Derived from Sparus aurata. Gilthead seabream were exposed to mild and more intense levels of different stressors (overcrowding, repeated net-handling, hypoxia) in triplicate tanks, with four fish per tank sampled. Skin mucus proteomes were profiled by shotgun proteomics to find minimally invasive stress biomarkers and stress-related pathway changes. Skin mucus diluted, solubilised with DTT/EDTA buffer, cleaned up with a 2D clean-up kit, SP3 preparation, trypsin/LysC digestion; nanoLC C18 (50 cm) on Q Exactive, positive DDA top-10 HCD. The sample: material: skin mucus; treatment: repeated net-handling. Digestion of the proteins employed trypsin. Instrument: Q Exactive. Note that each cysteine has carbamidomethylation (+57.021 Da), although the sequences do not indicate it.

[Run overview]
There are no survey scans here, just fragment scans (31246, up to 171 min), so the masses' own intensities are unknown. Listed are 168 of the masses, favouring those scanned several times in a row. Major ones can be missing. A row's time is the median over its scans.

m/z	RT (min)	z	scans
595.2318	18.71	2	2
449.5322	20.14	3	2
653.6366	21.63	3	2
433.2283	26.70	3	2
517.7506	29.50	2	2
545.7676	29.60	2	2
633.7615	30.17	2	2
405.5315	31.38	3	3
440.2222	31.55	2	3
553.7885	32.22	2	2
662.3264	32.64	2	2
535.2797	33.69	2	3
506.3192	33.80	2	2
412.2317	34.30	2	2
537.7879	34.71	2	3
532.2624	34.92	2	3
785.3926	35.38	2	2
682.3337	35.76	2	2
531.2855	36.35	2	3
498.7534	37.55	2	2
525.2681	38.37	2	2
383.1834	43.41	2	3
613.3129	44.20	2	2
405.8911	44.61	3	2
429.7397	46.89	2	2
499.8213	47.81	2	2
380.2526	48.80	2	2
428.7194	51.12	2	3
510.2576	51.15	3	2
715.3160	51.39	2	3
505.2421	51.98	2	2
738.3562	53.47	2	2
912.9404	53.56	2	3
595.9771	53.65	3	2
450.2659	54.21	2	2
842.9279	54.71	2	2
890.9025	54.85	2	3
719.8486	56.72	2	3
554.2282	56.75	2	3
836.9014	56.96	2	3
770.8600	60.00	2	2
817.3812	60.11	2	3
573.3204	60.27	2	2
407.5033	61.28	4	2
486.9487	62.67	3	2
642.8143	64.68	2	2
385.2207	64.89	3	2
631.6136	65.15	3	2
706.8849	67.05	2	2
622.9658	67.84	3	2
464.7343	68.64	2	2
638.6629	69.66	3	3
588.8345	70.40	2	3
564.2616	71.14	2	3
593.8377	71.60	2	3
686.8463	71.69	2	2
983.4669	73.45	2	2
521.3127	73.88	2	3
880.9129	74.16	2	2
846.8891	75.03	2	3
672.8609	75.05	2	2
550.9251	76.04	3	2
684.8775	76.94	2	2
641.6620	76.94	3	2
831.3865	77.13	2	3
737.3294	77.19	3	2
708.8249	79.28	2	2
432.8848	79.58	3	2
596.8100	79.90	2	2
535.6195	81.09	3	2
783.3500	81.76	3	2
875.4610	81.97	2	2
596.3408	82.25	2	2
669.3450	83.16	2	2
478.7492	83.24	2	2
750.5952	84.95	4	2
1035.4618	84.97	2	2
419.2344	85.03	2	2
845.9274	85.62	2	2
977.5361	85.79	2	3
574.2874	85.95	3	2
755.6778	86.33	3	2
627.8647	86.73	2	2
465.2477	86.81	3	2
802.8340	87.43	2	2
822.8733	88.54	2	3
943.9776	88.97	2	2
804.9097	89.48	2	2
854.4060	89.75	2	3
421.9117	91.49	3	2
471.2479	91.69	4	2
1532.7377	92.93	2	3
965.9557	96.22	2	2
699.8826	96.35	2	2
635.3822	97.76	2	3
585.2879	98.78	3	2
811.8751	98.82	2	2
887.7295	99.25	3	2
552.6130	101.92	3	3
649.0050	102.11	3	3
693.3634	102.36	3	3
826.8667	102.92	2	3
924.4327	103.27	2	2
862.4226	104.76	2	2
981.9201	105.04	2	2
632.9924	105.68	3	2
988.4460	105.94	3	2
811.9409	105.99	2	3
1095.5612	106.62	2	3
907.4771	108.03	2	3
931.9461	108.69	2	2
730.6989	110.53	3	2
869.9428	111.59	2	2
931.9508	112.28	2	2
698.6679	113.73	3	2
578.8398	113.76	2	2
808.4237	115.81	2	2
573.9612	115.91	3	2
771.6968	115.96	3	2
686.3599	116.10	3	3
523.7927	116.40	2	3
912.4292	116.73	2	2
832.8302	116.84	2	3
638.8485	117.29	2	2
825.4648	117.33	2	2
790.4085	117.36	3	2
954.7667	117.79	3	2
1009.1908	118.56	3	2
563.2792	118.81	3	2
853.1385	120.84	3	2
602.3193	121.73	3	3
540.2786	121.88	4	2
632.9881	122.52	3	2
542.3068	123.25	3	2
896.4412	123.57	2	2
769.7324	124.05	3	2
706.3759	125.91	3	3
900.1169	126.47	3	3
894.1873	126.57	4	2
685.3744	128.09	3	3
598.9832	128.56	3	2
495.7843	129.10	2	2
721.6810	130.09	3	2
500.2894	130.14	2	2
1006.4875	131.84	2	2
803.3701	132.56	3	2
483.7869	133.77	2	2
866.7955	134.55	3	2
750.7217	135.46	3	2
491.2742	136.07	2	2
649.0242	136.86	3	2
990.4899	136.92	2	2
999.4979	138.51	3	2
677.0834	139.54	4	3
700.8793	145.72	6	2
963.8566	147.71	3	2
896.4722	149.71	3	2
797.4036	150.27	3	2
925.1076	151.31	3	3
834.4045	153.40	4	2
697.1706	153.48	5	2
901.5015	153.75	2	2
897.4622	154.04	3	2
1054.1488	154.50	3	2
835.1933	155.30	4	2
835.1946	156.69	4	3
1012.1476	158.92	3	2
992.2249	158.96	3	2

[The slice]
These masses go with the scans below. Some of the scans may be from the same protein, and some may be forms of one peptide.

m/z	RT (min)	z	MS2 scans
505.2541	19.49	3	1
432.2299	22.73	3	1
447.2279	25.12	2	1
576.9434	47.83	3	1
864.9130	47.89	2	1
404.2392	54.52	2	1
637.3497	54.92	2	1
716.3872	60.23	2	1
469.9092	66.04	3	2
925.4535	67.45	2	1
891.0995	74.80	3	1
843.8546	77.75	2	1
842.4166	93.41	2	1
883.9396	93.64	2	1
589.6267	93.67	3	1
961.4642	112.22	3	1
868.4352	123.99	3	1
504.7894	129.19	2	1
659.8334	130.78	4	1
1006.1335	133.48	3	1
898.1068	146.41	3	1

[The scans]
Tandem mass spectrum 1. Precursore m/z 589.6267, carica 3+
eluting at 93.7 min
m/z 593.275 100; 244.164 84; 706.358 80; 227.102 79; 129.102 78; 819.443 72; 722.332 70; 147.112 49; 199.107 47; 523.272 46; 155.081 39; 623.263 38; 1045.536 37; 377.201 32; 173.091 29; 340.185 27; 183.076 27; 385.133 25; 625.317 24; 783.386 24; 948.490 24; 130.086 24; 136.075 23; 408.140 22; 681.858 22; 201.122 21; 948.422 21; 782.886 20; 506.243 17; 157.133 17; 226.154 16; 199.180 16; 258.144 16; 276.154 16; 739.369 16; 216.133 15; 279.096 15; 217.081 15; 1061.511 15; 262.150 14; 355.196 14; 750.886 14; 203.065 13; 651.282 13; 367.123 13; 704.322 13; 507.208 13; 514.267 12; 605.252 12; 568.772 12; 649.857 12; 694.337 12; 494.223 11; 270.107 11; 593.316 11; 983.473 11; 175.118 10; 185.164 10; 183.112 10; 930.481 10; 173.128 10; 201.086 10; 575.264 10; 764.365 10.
Labelled peaks: y1 (147.11), y2 (276.15), y3 (377.20), y4 (506.24), y5 (593.28), y6 (706.36), y7 (819.44), y8 (948.49), y9 (1045.54), y9^2 (523.27), b2 (216.13), b4 (494.22), b5 (623.26), b6 (722.33), b8 (948.42), b9 (1061.51), y1-18 (129.10), y1-17 (130.09), y2-18 (258.14), y5-18 (575.26), y8-18 (930.48), y9-18^2 (514.27), b2-17 (199.11), b5-18 (605.25), b6-18 (704.32), a6 (694.34), internal-LS-28 (173.13), internal-LS-18 (183.11), internal-LS (201.12), internal-SE (217.08), internal-PE (227.10), internal-YD (279.10), internal-PEL (340.19), internal-YDE (408.14), internal-YDEV (507.21), immonium Y (136.08)
Rank 1: SKYDEVPELLSETEK
Certainty: 0.99

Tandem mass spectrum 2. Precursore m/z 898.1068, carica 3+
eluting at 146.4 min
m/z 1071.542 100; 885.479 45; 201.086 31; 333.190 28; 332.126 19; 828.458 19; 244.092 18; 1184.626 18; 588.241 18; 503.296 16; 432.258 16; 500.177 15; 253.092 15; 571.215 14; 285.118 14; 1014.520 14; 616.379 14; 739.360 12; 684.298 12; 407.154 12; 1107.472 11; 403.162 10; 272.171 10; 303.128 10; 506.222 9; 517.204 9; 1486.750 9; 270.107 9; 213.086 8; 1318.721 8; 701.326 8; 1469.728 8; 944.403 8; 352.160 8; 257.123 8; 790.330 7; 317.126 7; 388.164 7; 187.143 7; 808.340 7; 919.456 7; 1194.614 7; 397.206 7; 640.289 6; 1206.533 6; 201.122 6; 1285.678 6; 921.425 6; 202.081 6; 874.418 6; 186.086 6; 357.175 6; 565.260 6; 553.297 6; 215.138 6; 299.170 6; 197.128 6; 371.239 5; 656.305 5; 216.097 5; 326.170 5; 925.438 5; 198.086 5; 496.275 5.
Labelled peaks: y2 (333.19), y3 (432.26), y4 (503.30), y5 (616.38), y7 (828.46), y8 (885.48), y9 (1014.52), y10 (1071.54), y11 (1184.63), y12 (1285.68), y14 (1486.75), y24^3 (874.42), b2 (201.09), b3 (332.13), b4 (403.16), b5 (517.20), b6 (588.24), b7 (701.33), b9 (944.40), b10 (1107.47), b11 (1206.53), y14-17 (1469.73), b5-17 (500.18), b6-17 (571.22), b7-17 (684.30), internal-AN (186.09), internal-TI-28 (187.14), internal-TI-18 (197.13), internal-NT-18 (198.09), internal-SN (202.08), internal-PD (213.09), internal-TI (215.14), internal-NT (216.10), internal-DQ (244.09), internal-ANA (257.12), internal-GPD (270.11), internal-SNT-18 (285.12), internal-NAI (299.17), internal-SNT (303.13), internal-MAN (317.13), internal-PDL (326.17), internal-IDQ (357.18), internal-MANA (388.16), internal-PDLA (397.21), internal-DQY (407.15), internal-PDLAV (496.28), internal-DQYV (506.22)
Rank 1: AEMANAIDQYVSNTIGEGPDLAVWK
Certainty: 0.99

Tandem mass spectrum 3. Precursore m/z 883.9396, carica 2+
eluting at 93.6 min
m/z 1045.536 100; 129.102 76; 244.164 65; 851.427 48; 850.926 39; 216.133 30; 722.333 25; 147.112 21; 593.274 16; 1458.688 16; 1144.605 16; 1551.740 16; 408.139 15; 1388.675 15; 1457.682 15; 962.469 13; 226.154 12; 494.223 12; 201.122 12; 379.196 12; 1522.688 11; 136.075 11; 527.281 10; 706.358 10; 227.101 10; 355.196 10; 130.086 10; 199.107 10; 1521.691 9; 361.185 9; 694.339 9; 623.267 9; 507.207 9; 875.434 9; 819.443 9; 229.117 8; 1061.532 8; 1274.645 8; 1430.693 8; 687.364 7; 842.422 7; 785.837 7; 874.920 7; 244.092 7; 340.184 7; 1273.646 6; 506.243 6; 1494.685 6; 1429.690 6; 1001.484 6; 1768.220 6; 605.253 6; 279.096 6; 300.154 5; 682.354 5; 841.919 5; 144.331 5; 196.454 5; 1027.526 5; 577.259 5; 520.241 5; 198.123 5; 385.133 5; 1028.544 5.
Same neutral mass as scan 1, in a different charge state and at about the same time. The peaks in common include that scan's b5, b6, y1, y4, y5, y6, y7 and y9.
Labelled peaks: y1 (147.11), y4 (506.24), y5 (593.27), y6 (706.36), y7 (819.44), y9 (1045.54), y10 (1144.61), y11 (1273.65), y12 (1388.68), y13 (1551.74), b2 (216.13), b3 (379.20), b4 (494.22), b5 (623.27), b6 (722.33), y1-18 (129.10), y1-17 (130.09), y9-18 (1027.53), b2-18 (198.12), b2-17 (199.11), b3-18 (361.19), b5-18 (605.25), a6 (694.34), internal-LS (201.12), internal-PE (227.10), internal-EV (229.12), internal-YD (279.10), internal-PEL (340.18), internal-YDE (408.14), internal-YDEV (507.21), immonium Y (136.08), y11 13C (1274.65)
Rank 1: SKYDEVPELLSETEK
Certainty: 0.99

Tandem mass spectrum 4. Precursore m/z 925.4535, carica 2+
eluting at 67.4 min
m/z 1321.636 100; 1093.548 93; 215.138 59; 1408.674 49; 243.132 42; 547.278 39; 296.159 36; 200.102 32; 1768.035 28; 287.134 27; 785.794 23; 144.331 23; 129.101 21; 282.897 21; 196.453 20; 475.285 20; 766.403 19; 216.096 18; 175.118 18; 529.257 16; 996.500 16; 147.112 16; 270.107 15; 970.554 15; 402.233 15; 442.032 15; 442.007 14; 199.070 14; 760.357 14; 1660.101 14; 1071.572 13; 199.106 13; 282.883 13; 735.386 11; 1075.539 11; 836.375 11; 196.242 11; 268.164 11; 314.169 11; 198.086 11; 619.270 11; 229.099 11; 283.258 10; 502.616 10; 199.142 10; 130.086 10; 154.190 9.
Labelled peaks: y1 (147.11), y5 (475.29), y7 (766.40), y9 (996.50), y10 (1093.55), y10^2 (547.28), y12 (1321.64), y13 (1408.67), b2 (243.13), b3 (314.17), b5 (529.26), y1-18 (129.10), y1-17 (130.09), y10-18 (1075.54), y14-17^2 (760.36), b3-18 (296.16), a2 (215.14), internal-QS-18 (198.09), internal-PT (199.11), internal-AQ (200.10), internal-QS (216.10), internal-PM (229.10), internal-AQS (287.13), internal-PTEYQ (619.27)
Rank 1: EIAQSPMPTEYQGATVK
Certainty: 0.99

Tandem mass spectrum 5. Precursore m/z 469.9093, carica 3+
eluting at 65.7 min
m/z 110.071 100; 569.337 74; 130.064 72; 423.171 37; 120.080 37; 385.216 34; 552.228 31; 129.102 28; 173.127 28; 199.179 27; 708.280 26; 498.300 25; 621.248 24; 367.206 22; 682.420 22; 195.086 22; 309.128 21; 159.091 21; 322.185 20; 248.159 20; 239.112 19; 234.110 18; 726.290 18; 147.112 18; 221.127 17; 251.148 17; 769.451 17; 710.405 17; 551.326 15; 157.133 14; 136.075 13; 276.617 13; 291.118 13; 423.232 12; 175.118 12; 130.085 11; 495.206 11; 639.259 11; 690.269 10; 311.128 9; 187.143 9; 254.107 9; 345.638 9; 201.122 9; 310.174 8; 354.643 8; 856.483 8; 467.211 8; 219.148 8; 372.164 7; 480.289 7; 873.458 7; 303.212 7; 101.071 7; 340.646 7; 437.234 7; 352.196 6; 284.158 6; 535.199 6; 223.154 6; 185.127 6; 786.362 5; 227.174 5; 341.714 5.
Labelled peaks: y1 (147.11), y2 (248.16), y3 (385.22), y4 (498.30), y5 (569.34), y6 (682.42), y6^2 (341.71), y7 (769.45), y8 (856.48), b2 (195.09), b3 (309.13), b4 (495.21), b5 (552.23), b5^2 (276.62), b6 (639.26), b7 (726.29), y1-18 (129.10), y1-17 (130.09), y3-18 (367.21), y4-18 (480.29), y5-18 (551.33), b3-18 (291.12), b5-17 (535.20), b6-18 (621.25), b6-18^2 (311.13), b7-18 (708.28), b7-18^2 (354.64), a4 (467.21), internal-LA-28 (157.13), internal-SL-28 (173.13), internal-LA (185.13), internal-SL (201.12), internal-LH-28 (223.15), internal-HT (239.11), internal-LH (251.15), internal-ALH (322.19), internal-LHT (352.20), internal-ALHT (423.23), immonium H (110.07), immonium W (159.09)
Rank 1: HGNWGSSLALHTK
Certainty: 0.99

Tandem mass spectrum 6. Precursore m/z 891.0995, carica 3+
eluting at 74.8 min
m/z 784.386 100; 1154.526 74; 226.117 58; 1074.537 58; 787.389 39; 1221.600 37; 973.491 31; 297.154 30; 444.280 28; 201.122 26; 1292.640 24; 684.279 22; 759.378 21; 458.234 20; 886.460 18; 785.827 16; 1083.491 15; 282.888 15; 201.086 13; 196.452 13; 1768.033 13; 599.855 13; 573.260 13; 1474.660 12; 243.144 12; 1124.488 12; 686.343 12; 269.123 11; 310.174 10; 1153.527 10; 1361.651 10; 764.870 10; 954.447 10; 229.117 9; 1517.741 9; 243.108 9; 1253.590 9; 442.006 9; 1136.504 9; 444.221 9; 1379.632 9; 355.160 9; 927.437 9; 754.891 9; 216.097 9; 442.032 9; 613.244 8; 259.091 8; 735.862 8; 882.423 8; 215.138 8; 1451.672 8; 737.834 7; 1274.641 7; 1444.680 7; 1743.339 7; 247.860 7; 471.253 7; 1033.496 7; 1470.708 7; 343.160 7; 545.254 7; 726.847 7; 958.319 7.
Labelled peaks: y4 (458.23), y5 (573.26), y6 (686.34), y7 (787.39), y8 (886.46), y9 (973.49), y10 (1074.54), y11 (1221.60), y12 (1292.64), y14 (1517.74), y14^2 (759.38), b2 (229.12), b3 (343.16), b4 (471.25), b8 (954.45), b9 (1083.49), b10 (1154.53), b12 (1379.63), y12-18 (1274.64), a2 (201.12), internal-EA (201.09), internal-TI (215.14), internal-PQ (226.12), internal-NK (243.14), internal-EE (259.09), internal-APQ (297.15), internal-PQE (355.16), internal-PQAF (444.22), internal-PQEEE (613.24), internal-PQEEEA (684.28)
Rank 1: DLNKPQEEEAPQAFTSVTIDSSHK
Certainty: 0.99

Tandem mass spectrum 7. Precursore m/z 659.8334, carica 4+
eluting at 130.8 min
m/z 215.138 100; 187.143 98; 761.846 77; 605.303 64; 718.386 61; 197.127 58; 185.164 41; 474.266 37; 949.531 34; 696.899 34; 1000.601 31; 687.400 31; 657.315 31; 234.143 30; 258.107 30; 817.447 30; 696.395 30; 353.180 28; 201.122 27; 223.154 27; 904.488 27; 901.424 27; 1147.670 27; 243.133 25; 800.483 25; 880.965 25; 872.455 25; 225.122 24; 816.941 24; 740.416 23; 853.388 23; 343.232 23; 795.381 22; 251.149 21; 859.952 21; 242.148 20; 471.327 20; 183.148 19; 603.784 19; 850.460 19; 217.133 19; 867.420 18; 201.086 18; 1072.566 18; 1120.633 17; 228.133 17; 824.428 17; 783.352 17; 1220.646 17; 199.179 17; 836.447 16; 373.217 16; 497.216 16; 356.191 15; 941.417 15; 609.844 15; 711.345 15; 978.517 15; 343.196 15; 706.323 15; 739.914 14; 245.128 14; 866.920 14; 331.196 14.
Labelled peaks: y3 (373.22), y4 (474.27), y5 (605.30), y6 (718.39), y7 (817.45), y8 (904.49), b2 (251.15), b4 (497.22), b13^2 (761.85), b15^2 (866.92), y3-17 (356.19), b16-18^2 (901.42), a2 (223.15), b15^2 13C (867.42)
Rank 1: HIMDQRPLEESEGPISVIMTPTR
Certainty: 0.90

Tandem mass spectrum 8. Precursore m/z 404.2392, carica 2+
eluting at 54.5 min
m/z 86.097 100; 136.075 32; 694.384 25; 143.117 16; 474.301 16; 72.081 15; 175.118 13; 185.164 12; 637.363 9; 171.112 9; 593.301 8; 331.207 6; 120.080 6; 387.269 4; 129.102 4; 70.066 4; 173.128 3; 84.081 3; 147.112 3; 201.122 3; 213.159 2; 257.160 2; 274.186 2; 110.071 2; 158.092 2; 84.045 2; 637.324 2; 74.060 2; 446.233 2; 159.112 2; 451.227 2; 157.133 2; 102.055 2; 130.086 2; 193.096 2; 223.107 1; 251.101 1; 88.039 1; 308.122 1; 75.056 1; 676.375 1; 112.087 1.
Labelled peaks: y1 (175.12), y2 (274.19), y3 (387.27), y4 (474.30), y5 (637.36), y6 (694.38), b2 (171.11), y1-17 (158.09), y2-17 (257.16), y6-18 (676.38), a2 (143.12), internal-SL-28 (173.13), internal-LV-28 (185.16), internal-SL (201.12), internal-LV (213.16), internal-YS-28 (223.11), internal-YS (251.10), internal-GYS (308.12), immonium V (72.08), immonium L/I (86.10), immonium R-17 (112.09), immonium Y (136.08)
Rank 1: LGYSLVR
Certainty: 0.99

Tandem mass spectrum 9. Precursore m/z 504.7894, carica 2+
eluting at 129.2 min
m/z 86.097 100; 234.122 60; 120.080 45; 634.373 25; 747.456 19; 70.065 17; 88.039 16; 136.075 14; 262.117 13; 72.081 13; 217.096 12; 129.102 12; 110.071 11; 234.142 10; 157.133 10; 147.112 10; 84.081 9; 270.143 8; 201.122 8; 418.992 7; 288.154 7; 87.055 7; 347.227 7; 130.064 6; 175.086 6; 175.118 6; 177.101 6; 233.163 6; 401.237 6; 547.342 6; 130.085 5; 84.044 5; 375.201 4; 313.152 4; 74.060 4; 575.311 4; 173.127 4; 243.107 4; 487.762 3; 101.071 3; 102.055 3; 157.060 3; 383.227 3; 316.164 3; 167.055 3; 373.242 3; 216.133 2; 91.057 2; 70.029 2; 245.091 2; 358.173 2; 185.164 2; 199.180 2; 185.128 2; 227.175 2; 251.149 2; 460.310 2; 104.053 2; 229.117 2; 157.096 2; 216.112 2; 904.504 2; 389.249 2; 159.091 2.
Labelled peaks: y1 (147.11), y2 (234.14), y3 (347.23), y4 (460.31), y5 (547.34), y6 (634.37), y7 (747.46), b2 (262.12), b3 (375.20), y1-18 (129.10), y1-17 (130.09), y2-18 (216.13), b2-17 (245.09), b3-17 (358.17), a1 (87.06), a2 (234.12), internal-IS-28 (173.13), internal-LL-28 (199.18), internal-IS (201.12), internal-LL (227.18), internal-ISS-18 (270.14), internal-ISS (288.15), internal-ISSL (401.24), immonium K-17 (84.08), immonium L/I (86.10), immonium F (120.08)
Rank 1: NFISSLLSK
Certainty: 0.99

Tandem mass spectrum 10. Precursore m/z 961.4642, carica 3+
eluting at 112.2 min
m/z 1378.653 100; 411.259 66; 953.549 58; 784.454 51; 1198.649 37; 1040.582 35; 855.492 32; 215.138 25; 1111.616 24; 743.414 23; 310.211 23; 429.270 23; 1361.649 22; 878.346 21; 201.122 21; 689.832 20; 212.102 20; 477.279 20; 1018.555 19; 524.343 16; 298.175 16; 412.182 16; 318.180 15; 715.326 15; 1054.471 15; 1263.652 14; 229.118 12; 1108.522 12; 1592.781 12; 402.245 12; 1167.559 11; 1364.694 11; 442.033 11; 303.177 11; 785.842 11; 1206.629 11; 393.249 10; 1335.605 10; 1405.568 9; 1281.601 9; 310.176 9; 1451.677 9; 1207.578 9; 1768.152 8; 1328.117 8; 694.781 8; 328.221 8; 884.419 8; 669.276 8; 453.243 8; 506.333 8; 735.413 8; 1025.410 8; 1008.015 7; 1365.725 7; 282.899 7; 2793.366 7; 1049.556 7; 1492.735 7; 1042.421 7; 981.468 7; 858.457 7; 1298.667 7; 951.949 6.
Labelled peaks: y2 (303.18), y3 (402.25), y6 (743.41), y8 (953.55), y8^2 (477.28), y9 (1040.58), y10 (1111.62), y11 (1198.65), b2 (201.12), b8 (715.33), internal-SPI (298.18), internal-DPAQ (412.18), internal-PINQ (453.24)
Rank 1: LSGAGVDDPAQQEDNWSASPINQVVQR selected as M+1
Certainty: 0.85

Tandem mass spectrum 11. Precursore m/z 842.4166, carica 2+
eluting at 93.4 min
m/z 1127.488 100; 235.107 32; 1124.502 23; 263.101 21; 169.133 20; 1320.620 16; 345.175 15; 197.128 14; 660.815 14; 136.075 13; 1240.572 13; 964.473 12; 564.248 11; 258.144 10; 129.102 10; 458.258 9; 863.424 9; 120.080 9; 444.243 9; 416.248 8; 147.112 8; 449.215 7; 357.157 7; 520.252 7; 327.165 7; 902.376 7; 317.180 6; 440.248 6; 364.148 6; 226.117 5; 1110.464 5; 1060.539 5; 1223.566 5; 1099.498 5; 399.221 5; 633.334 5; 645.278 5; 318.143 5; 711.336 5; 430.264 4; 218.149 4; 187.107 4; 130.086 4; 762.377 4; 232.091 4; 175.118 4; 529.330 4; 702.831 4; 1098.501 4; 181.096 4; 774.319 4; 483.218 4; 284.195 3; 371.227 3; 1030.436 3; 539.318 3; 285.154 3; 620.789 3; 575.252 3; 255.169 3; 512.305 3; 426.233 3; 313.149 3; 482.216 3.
Labelled peaks: y1 (175.12), y3 (482.22), y4 (645.28), y5 (774.32), y6 (902.38), y7 (1030.44), y8 (1127.49), y8^2 (564.25), y9 (1240.57), y9^2 (620.79), b2 (187.11), b5 (444.24), y8-17 (1110.46), b4-18 (313.15), b5-18 (426.23), b6-18 (539.32), a5 (416.25), internal-SSG (232.09), internal-SGL (258.14), internal-GLL (284.20), internal-SSGL (345.18), internal-SGLL (371.23), internal-PQQE (483.22), immonium F (120.08), immonium Y (136.08)
Rank 1: VSSGLLPQQEYCFR
Certainty: 0.90
Probably mixed in: DFTPVCTTELACAAK [z=2] - y1 (147.11), y2 (218.15), b2 (263.10), b3 (364.15), y4 (449.22), y5 (520.25), y6 (633.33), y7 (762.38), y8 (863.42), y9 (964.47), y10 (1124.50), y11 (1223.57), y12 (1320.62)

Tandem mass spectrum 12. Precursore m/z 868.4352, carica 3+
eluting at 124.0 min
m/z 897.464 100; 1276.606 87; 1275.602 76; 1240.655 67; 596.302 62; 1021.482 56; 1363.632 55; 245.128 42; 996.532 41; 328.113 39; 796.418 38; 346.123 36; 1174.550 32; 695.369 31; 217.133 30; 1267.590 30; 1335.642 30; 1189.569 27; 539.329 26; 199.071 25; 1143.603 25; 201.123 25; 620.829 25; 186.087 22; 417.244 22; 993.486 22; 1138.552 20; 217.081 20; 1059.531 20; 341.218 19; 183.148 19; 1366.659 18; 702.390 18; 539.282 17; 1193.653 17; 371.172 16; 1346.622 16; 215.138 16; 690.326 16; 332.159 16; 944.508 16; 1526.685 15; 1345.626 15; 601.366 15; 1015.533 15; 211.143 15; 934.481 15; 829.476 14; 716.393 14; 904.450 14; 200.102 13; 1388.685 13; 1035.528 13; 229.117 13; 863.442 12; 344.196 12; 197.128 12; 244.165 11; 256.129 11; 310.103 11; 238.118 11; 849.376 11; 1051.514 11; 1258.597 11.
Labelled peaks: y5 (539.28), y6 (596.30), y7 (695.37), y8 (796.42), y9 (897.46), y10 (996.53), y11 (1143.60), y12 (1240.66), y12^2 (620.83), y20^2 (1035.53), b2 (186.09), b6 (690.33), b9 (1021.48), b11 (1189.57), b12 (1276.61), b13 (1363.63), b12-18 (1258.60), b13-18 (1345.63), a9 (993.49), a13 (1335.64), internal-VT (201.12), internal-FP-28 (217.13), internal-PAS-18 (238.12), internal-FP (245.13), internal-PAS (256.13), internal-PSF (332.16), internal-PFV (344.20), b13-18 13C (1346.62)
Rank 1: GQNSFRPSFPASSPFVTTVGGTSFK
Certainty: 0.99

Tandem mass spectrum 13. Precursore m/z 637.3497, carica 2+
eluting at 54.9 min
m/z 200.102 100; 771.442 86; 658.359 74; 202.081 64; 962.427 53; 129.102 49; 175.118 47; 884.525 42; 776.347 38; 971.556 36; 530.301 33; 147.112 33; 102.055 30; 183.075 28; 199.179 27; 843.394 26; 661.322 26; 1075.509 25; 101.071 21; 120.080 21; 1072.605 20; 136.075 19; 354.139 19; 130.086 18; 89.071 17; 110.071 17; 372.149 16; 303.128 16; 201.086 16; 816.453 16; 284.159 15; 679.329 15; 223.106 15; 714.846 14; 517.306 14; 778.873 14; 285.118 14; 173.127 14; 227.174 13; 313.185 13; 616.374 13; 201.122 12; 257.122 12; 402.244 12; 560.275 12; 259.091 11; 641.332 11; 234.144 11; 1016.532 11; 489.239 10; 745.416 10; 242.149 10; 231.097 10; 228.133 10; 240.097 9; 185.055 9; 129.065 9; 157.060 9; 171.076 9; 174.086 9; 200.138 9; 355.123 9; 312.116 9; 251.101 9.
Labelled peaks: y1 (175.12), y3 (402.24), y4 (530.30), y5 (658.36), y6 (771.44), y7 (884.53), y8 (971.56), y9 (1072.61), b2 (202.08), b3 (303.13), y5-17 (641.33), b2-17 (185.06), b3-18 (285.12), b4-18 (372.15), a2 (174.09), immonium Q (101.07)
Rank 1: SNTSLLQQNLR
Certainty: 0.99

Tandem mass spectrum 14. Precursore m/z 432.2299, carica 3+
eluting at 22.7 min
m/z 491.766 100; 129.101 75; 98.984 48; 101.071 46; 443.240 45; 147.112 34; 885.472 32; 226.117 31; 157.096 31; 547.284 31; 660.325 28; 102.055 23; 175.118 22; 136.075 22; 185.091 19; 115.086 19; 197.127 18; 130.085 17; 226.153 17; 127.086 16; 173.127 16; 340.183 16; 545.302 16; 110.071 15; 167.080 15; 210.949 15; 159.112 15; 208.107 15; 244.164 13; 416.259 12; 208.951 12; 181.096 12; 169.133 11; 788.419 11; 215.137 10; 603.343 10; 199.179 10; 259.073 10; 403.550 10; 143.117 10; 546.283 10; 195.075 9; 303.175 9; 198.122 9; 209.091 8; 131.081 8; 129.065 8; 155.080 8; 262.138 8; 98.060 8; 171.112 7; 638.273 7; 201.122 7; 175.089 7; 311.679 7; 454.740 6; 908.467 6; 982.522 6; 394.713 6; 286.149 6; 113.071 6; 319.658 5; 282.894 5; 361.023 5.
Labelled peaks: y1 (175.12), y2 (303.18), y3 (416.26), y4 (545.30), y5 (660.33), y6 (788.42), y6^2 (394.71), y7 (885.47), y7^2 (443.24), y8 (982.52), y8^2 (491.77), b2 (185.09), y2-17 (286.15), y9-17^2 (547.28), b2-18 (167.08), a2 (157.10), immonium Q (101.07), immonium E (102.06)
Rank 1: SPQPPKDELQR
Certainty: 0.99

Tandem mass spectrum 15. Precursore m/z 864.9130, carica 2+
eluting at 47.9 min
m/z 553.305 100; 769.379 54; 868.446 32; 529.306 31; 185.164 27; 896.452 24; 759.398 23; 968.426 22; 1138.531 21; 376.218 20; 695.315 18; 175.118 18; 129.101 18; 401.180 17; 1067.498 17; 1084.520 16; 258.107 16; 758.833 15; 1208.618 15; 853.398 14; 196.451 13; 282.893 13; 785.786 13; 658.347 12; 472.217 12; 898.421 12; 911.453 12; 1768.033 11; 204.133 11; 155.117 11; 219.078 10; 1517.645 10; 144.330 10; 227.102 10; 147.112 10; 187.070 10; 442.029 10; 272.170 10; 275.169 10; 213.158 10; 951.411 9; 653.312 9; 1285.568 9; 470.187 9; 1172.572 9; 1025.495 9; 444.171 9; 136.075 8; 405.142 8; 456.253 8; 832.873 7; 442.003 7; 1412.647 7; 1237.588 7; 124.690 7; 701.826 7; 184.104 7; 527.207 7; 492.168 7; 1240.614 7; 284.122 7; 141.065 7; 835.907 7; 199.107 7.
Labelled peaks: y1 (175.12), y5 (529.31), y6 (658.35), y7 (759.40), y8 (896.45), y9 (1025.50), y10 (1172.57), y13^2 (758.83), b2 (213.16), a2 (185.16)
Rank 1: IVDDNFEHTEPASVR
Certainty: 0.99

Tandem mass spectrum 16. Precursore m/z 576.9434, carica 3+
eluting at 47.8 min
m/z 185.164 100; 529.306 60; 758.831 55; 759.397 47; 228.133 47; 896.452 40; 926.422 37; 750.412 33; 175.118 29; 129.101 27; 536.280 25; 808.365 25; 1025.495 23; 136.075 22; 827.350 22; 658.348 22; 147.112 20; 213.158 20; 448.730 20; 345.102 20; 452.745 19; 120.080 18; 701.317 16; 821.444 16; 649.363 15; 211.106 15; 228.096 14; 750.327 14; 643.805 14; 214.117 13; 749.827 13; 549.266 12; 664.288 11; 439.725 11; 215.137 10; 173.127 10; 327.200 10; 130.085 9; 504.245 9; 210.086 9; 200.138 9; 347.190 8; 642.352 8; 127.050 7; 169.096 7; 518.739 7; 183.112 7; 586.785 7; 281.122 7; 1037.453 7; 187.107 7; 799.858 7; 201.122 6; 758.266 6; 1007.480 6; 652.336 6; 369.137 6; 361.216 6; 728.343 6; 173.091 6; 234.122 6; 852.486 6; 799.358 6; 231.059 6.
Same neutral mass as scan 15, at another charge and at about the same time. Recurring here: scan 15's b2, y1, y5, y6, y7, y8, y9 and y13^2.
Labelled peaks: y1 (175.12), y3 (361.22), y5 (529.31), y6 (658.35), y7 (759.40), y8 (896.45), y8^2 (448.73), y9 (1025.50), y10^2 (586.79), y11^2 (643.81), y12^2 (701.32), y13^2 (758.83), y14^2 (808.37), b2 (213.16), y8-18^2 (439.73), y9-18 (1007.48), y9-18^2 (504.25), y13-18^2 (749.83), y14-18^2 (799.36), y14-17^2 (799.86), a2 (185.16), internal-PA (169.10), internal-SV (187.11), internal-DD (231.06), internal-DDN (345.10), immonium F (120.08), y13-18^2 13C (750.33)
Rank 1: IVDDNFEHTEPASVR
Certainty: 0.99

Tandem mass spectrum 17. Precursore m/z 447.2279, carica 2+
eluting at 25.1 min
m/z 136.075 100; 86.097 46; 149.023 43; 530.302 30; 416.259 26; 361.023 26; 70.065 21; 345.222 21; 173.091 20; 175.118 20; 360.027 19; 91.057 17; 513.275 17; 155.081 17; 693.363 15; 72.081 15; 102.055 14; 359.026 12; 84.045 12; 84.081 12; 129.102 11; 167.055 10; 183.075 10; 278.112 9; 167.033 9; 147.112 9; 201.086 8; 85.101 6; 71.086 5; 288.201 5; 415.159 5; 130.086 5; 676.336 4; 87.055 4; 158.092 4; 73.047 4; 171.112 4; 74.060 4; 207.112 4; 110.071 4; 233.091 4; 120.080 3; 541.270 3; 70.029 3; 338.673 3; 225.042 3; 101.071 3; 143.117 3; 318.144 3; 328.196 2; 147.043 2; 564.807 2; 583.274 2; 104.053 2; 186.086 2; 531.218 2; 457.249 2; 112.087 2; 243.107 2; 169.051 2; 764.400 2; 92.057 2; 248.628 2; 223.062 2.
Labelled peaks: y1 (175.12), y2 (288.20), y3 (345.22), y4 (416.26), y5 (530.30), y6 (693.36), y7 (764.40), b2 (201.09), y1-17 (158.09), y3-17 (328.20), y5-17 (513.28), y6-17 (676.34), y6-17^2 (338.67), b2-18 (183.08), b5-18 (531.22), a1 (102.06), a2 (173.09), internal-GI-28 (143.12), internal-GI (171.11), internal-NA (186.09), internal-NAG (243.11), internal-YN (278.11), immonium E-18 (84.05), immonium L/I (86.10), immonium N (87.06), immonium R-17 (112.09), immonium Y (136.08)
Rank 1: EAYNAGIR
Certainty: 0.99

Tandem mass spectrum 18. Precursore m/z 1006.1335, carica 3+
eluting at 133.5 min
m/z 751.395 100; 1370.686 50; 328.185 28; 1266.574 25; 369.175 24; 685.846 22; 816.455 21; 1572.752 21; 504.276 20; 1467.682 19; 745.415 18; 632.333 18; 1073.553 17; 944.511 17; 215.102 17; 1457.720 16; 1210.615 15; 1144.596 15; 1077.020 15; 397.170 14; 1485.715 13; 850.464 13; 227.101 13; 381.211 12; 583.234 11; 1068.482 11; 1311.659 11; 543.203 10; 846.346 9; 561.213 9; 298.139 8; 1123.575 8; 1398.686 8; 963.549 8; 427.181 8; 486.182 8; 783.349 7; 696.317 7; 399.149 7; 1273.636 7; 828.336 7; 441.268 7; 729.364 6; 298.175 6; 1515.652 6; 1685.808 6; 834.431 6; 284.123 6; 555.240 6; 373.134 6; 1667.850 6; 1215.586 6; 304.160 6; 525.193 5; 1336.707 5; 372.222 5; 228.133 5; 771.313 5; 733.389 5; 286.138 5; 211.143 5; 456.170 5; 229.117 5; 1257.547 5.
Labelled peaks: y2 (304.16), y4 (504.28), y5 (632.33), y6 (745.42), y7 (816.46), y8 (944.51), y9 (1073.55), y10 (1144.60), y11 (1273.64), y12 (1370.69), y12^2 (685.85), y13 (1457.72), y13^2 (729.36), y15 (1667.85), y15^2 (834.43), y20^2 (1077.02), b4-18 (373.13), b6-18 (561.21), b9-18 (846.35), internal-PGE (284.12), internal-TSP (286.14), internal-PEA (298.14), internal-SPL (298.18), internal-PGED (399.15), internal-PEAE (427.18), internal-PGEDS (486.18), internal-PEAEQ (555.24), internal-PGEDSP (583.23)
Rank 1: SDSTTSPTSPGEDSPLSPEAEQALQSLER
Certainty: 0.90

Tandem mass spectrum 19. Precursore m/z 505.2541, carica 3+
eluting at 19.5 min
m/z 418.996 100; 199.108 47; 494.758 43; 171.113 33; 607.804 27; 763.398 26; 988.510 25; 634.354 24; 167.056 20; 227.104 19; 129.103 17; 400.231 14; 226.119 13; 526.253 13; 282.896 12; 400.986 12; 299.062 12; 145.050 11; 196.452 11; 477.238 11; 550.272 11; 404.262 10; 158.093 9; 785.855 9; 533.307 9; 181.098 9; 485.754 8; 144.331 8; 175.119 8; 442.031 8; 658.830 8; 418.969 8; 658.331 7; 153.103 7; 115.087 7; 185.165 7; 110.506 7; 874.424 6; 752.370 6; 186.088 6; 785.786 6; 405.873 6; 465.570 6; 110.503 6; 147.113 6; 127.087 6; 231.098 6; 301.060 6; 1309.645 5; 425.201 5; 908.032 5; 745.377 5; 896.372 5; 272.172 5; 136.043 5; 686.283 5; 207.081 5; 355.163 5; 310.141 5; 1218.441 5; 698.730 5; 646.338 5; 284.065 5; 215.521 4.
Labelled peaks: y1 (147.11), y3 (404.26), y4 (533.31), y5 (634.35), y6 (763.40), y8 (988.51), y8^2 (494.76), y10^2 (607.80), y11^2 (658.33), b2 (199.11), b5 (526.25), y1-18 (129.10), y7-17 (874.42), y8-18^2 (485.75), y9-18^2 (550.27), b2-18 (181.10), a2 (171.11), internal-PQ (226.12), internal-PE (227.10), internal-ET (231.10), internal-EPQ (355.16), internal-PTPE (425.20), y11^2 13C (658.83)
Rank 1: TPTPEPQETETRK
Certainty: 0.99

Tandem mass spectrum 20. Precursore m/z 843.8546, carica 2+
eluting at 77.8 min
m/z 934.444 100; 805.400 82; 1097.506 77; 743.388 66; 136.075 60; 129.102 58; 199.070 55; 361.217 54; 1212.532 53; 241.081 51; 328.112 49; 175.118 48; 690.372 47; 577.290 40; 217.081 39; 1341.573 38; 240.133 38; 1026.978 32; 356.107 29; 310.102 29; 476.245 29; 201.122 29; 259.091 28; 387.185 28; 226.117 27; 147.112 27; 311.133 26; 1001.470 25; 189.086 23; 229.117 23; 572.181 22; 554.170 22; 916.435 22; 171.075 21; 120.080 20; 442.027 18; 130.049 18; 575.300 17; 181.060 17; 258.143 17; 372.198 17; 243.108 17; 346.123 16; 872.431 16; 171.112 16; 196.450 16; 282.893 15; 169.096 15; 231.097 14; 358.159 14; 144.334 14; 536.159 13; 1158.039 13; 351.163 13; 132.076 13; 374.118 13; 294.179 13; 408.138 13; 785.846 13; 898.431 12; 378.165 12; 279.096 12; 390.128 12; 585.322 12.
Labelled peaks: y1 (175.12), y3 (361.22), y4 (476.25), y5 (577.29), y6 (690.37), y7 (805.40), y8 (934.44), y9 (1097.51), y10 (1212.53), y11 (1341.57), b2 (217.08), b3 (346.12), y8-18 (916.44), b2-18 (199.07), b3-18 (328.11), b5-18 (572.18), a2 (189.09), internal-DL-28 (201.12), internal-DL (229.12), internal-EE-28 (231.10), internal-EE-18 (241.08), internal-EE (259.09), internal-DY (279.10), internal-EED-18 (356.11), internal-EDL (358.16), internal-EED (374.12), internal-EDY-18 (390.13), internal-EDY (408.14), immonium Y (136.08)
Rank 1: ESEEDYEDLTDSVR
Certainty: 0.99

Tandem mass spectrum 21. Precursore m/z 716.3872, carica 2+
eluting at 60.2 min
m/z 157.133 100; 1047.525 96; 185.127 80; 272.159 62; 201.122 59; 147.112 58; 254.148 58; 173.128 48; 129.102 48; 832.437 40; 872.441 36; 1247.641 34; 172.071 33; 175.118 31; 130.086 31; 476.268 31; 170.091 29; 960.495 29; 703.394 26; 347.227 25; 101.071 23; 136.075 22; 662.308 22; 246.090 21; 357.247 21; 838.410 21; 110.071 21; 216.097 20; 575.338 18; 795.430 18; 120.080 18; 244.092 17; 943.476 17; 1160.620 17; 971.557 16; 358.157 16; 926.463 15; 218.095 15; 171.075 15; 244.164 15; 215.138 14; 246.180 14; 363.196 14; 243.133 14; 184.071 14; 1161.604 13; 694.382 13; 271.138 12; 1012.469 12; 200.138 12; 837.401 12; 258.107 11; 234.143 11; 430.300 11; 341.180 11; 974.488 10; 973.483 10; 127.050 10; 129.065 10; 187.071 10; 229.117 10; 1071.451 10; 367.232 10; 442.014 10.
Labelled peaks: y1 (147.11), y2 (246.18), y3 (347.23), y4 (476.27), y5 (575.34), y6 (703.39), y7 (832.44), y8 (960.50), y9 (1047.53), y10 (1160.62), y11 (1247.64), b2 (185.13), b3 (272.16), y1-18 (129.10), y1-17 (130.09), y8-17 (943.48), b3-18 (254.15), b4-18 (367.23), a2 (157.13), a3 (244.16), internal-LS-28 (173.13), internal-LS (201.12), internal-SQ (216.10), internal-VE (229.12), internal-QE (258.11), immonium Q (101.07)
Rank 1: ALSLSQEQVETVK
Certainty: 0.99

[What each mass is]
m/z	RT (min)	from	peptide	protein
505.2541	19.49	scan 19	TPTPEPQETETRK	NRBP2
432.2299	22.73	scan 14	SPQPPKDELQR	mylk5
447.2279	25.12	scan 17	EAYNAGIR	Betaine-homocysteine methyltransferase (A0A671VFF0)
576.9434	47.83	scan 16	IVDDNFEHTEPASVR	mylk5
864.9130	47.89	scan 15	IVDDNFEHTEPASVR	mylk5
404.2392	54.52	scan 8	LGYSLVR	ATIC
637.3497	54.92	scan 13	SNTSLLQQNLR	DOCK1
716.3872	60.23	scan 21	ALSLSQEQVETVK	NRBP2
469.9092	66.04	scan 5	HGNWGSSLALHTK	Betaine-homocysteine methyltransferase (A0A671VFF0)
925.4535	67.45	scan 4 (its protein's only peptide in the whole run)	EIAQSPMPTEYQGATVK	rchy1 (rests on one peptide)
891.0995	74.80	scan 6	DLNKPQEEEAPQAFTSVTIDSSHK	mylk5
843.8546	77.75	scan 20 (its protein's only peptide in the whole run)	ESEEDYEDLTDSVR	Uncharacterized protein (A0A671Y3M7) (rests on one peptide)
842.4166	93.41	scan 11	VSSGLLPQQEYCFR	mylk5
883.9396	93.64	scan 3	SKYDEVPELLSETEK	ATIC
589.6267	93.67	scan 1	SKYDEVPELLSETEK	ATIC
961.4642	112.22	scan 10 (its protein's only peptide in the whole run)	LSGAGVDDPAQQEDNWSASPINQVVQR selected as M+1	RBM33 (rests on one peptide)
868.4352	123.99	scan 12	GQNSFRPSFPASSPFVTTVGGTSFK	TPP1
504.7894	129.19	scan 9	NFISSLLSK	mylk5
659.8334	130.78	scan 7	HIMDQRPLEESEGPISVIMTPTR	DDX46
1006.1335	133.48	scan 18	SDSTTSPTSPGEDSPLSPEAEQALQSLER	mylk5
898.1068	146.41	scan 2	AEMANAIDQYVSNTIGEGPDLAVWK	ATIC

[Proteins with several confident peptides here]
- Scans 1, 2, 3 and 8: 3 peptides of Bifunctional purine biosynthesis protein ATIC (ATIC, A0A671WYC6). These scans cover residues 91-97 and 484-523 of its 591 residues.
- Scans 5 and 17: 2 peptides of Betaine-homocysteine methyltransferase (LOC115592654, A0A671VFF0). These scans cover residues 322-329 and 363-375 of its 440 residues.
- Scans 6, 9, 11, 14, 15, 16 and 18: 6 peptides of Myosin, light chain kinase 5 (mylk5, A0A671XSJ6). These scans cover residues 171-181, 375-388, 413-436, 527-541, 671-679 and 743-771 of its 869 residues.
- Scans 19 and 21: 2 peptides of Nuclear receptor-binding protein 2 (NRBP2, A0A671XZI4). These scans cover residues 394-419 of its 505 residues.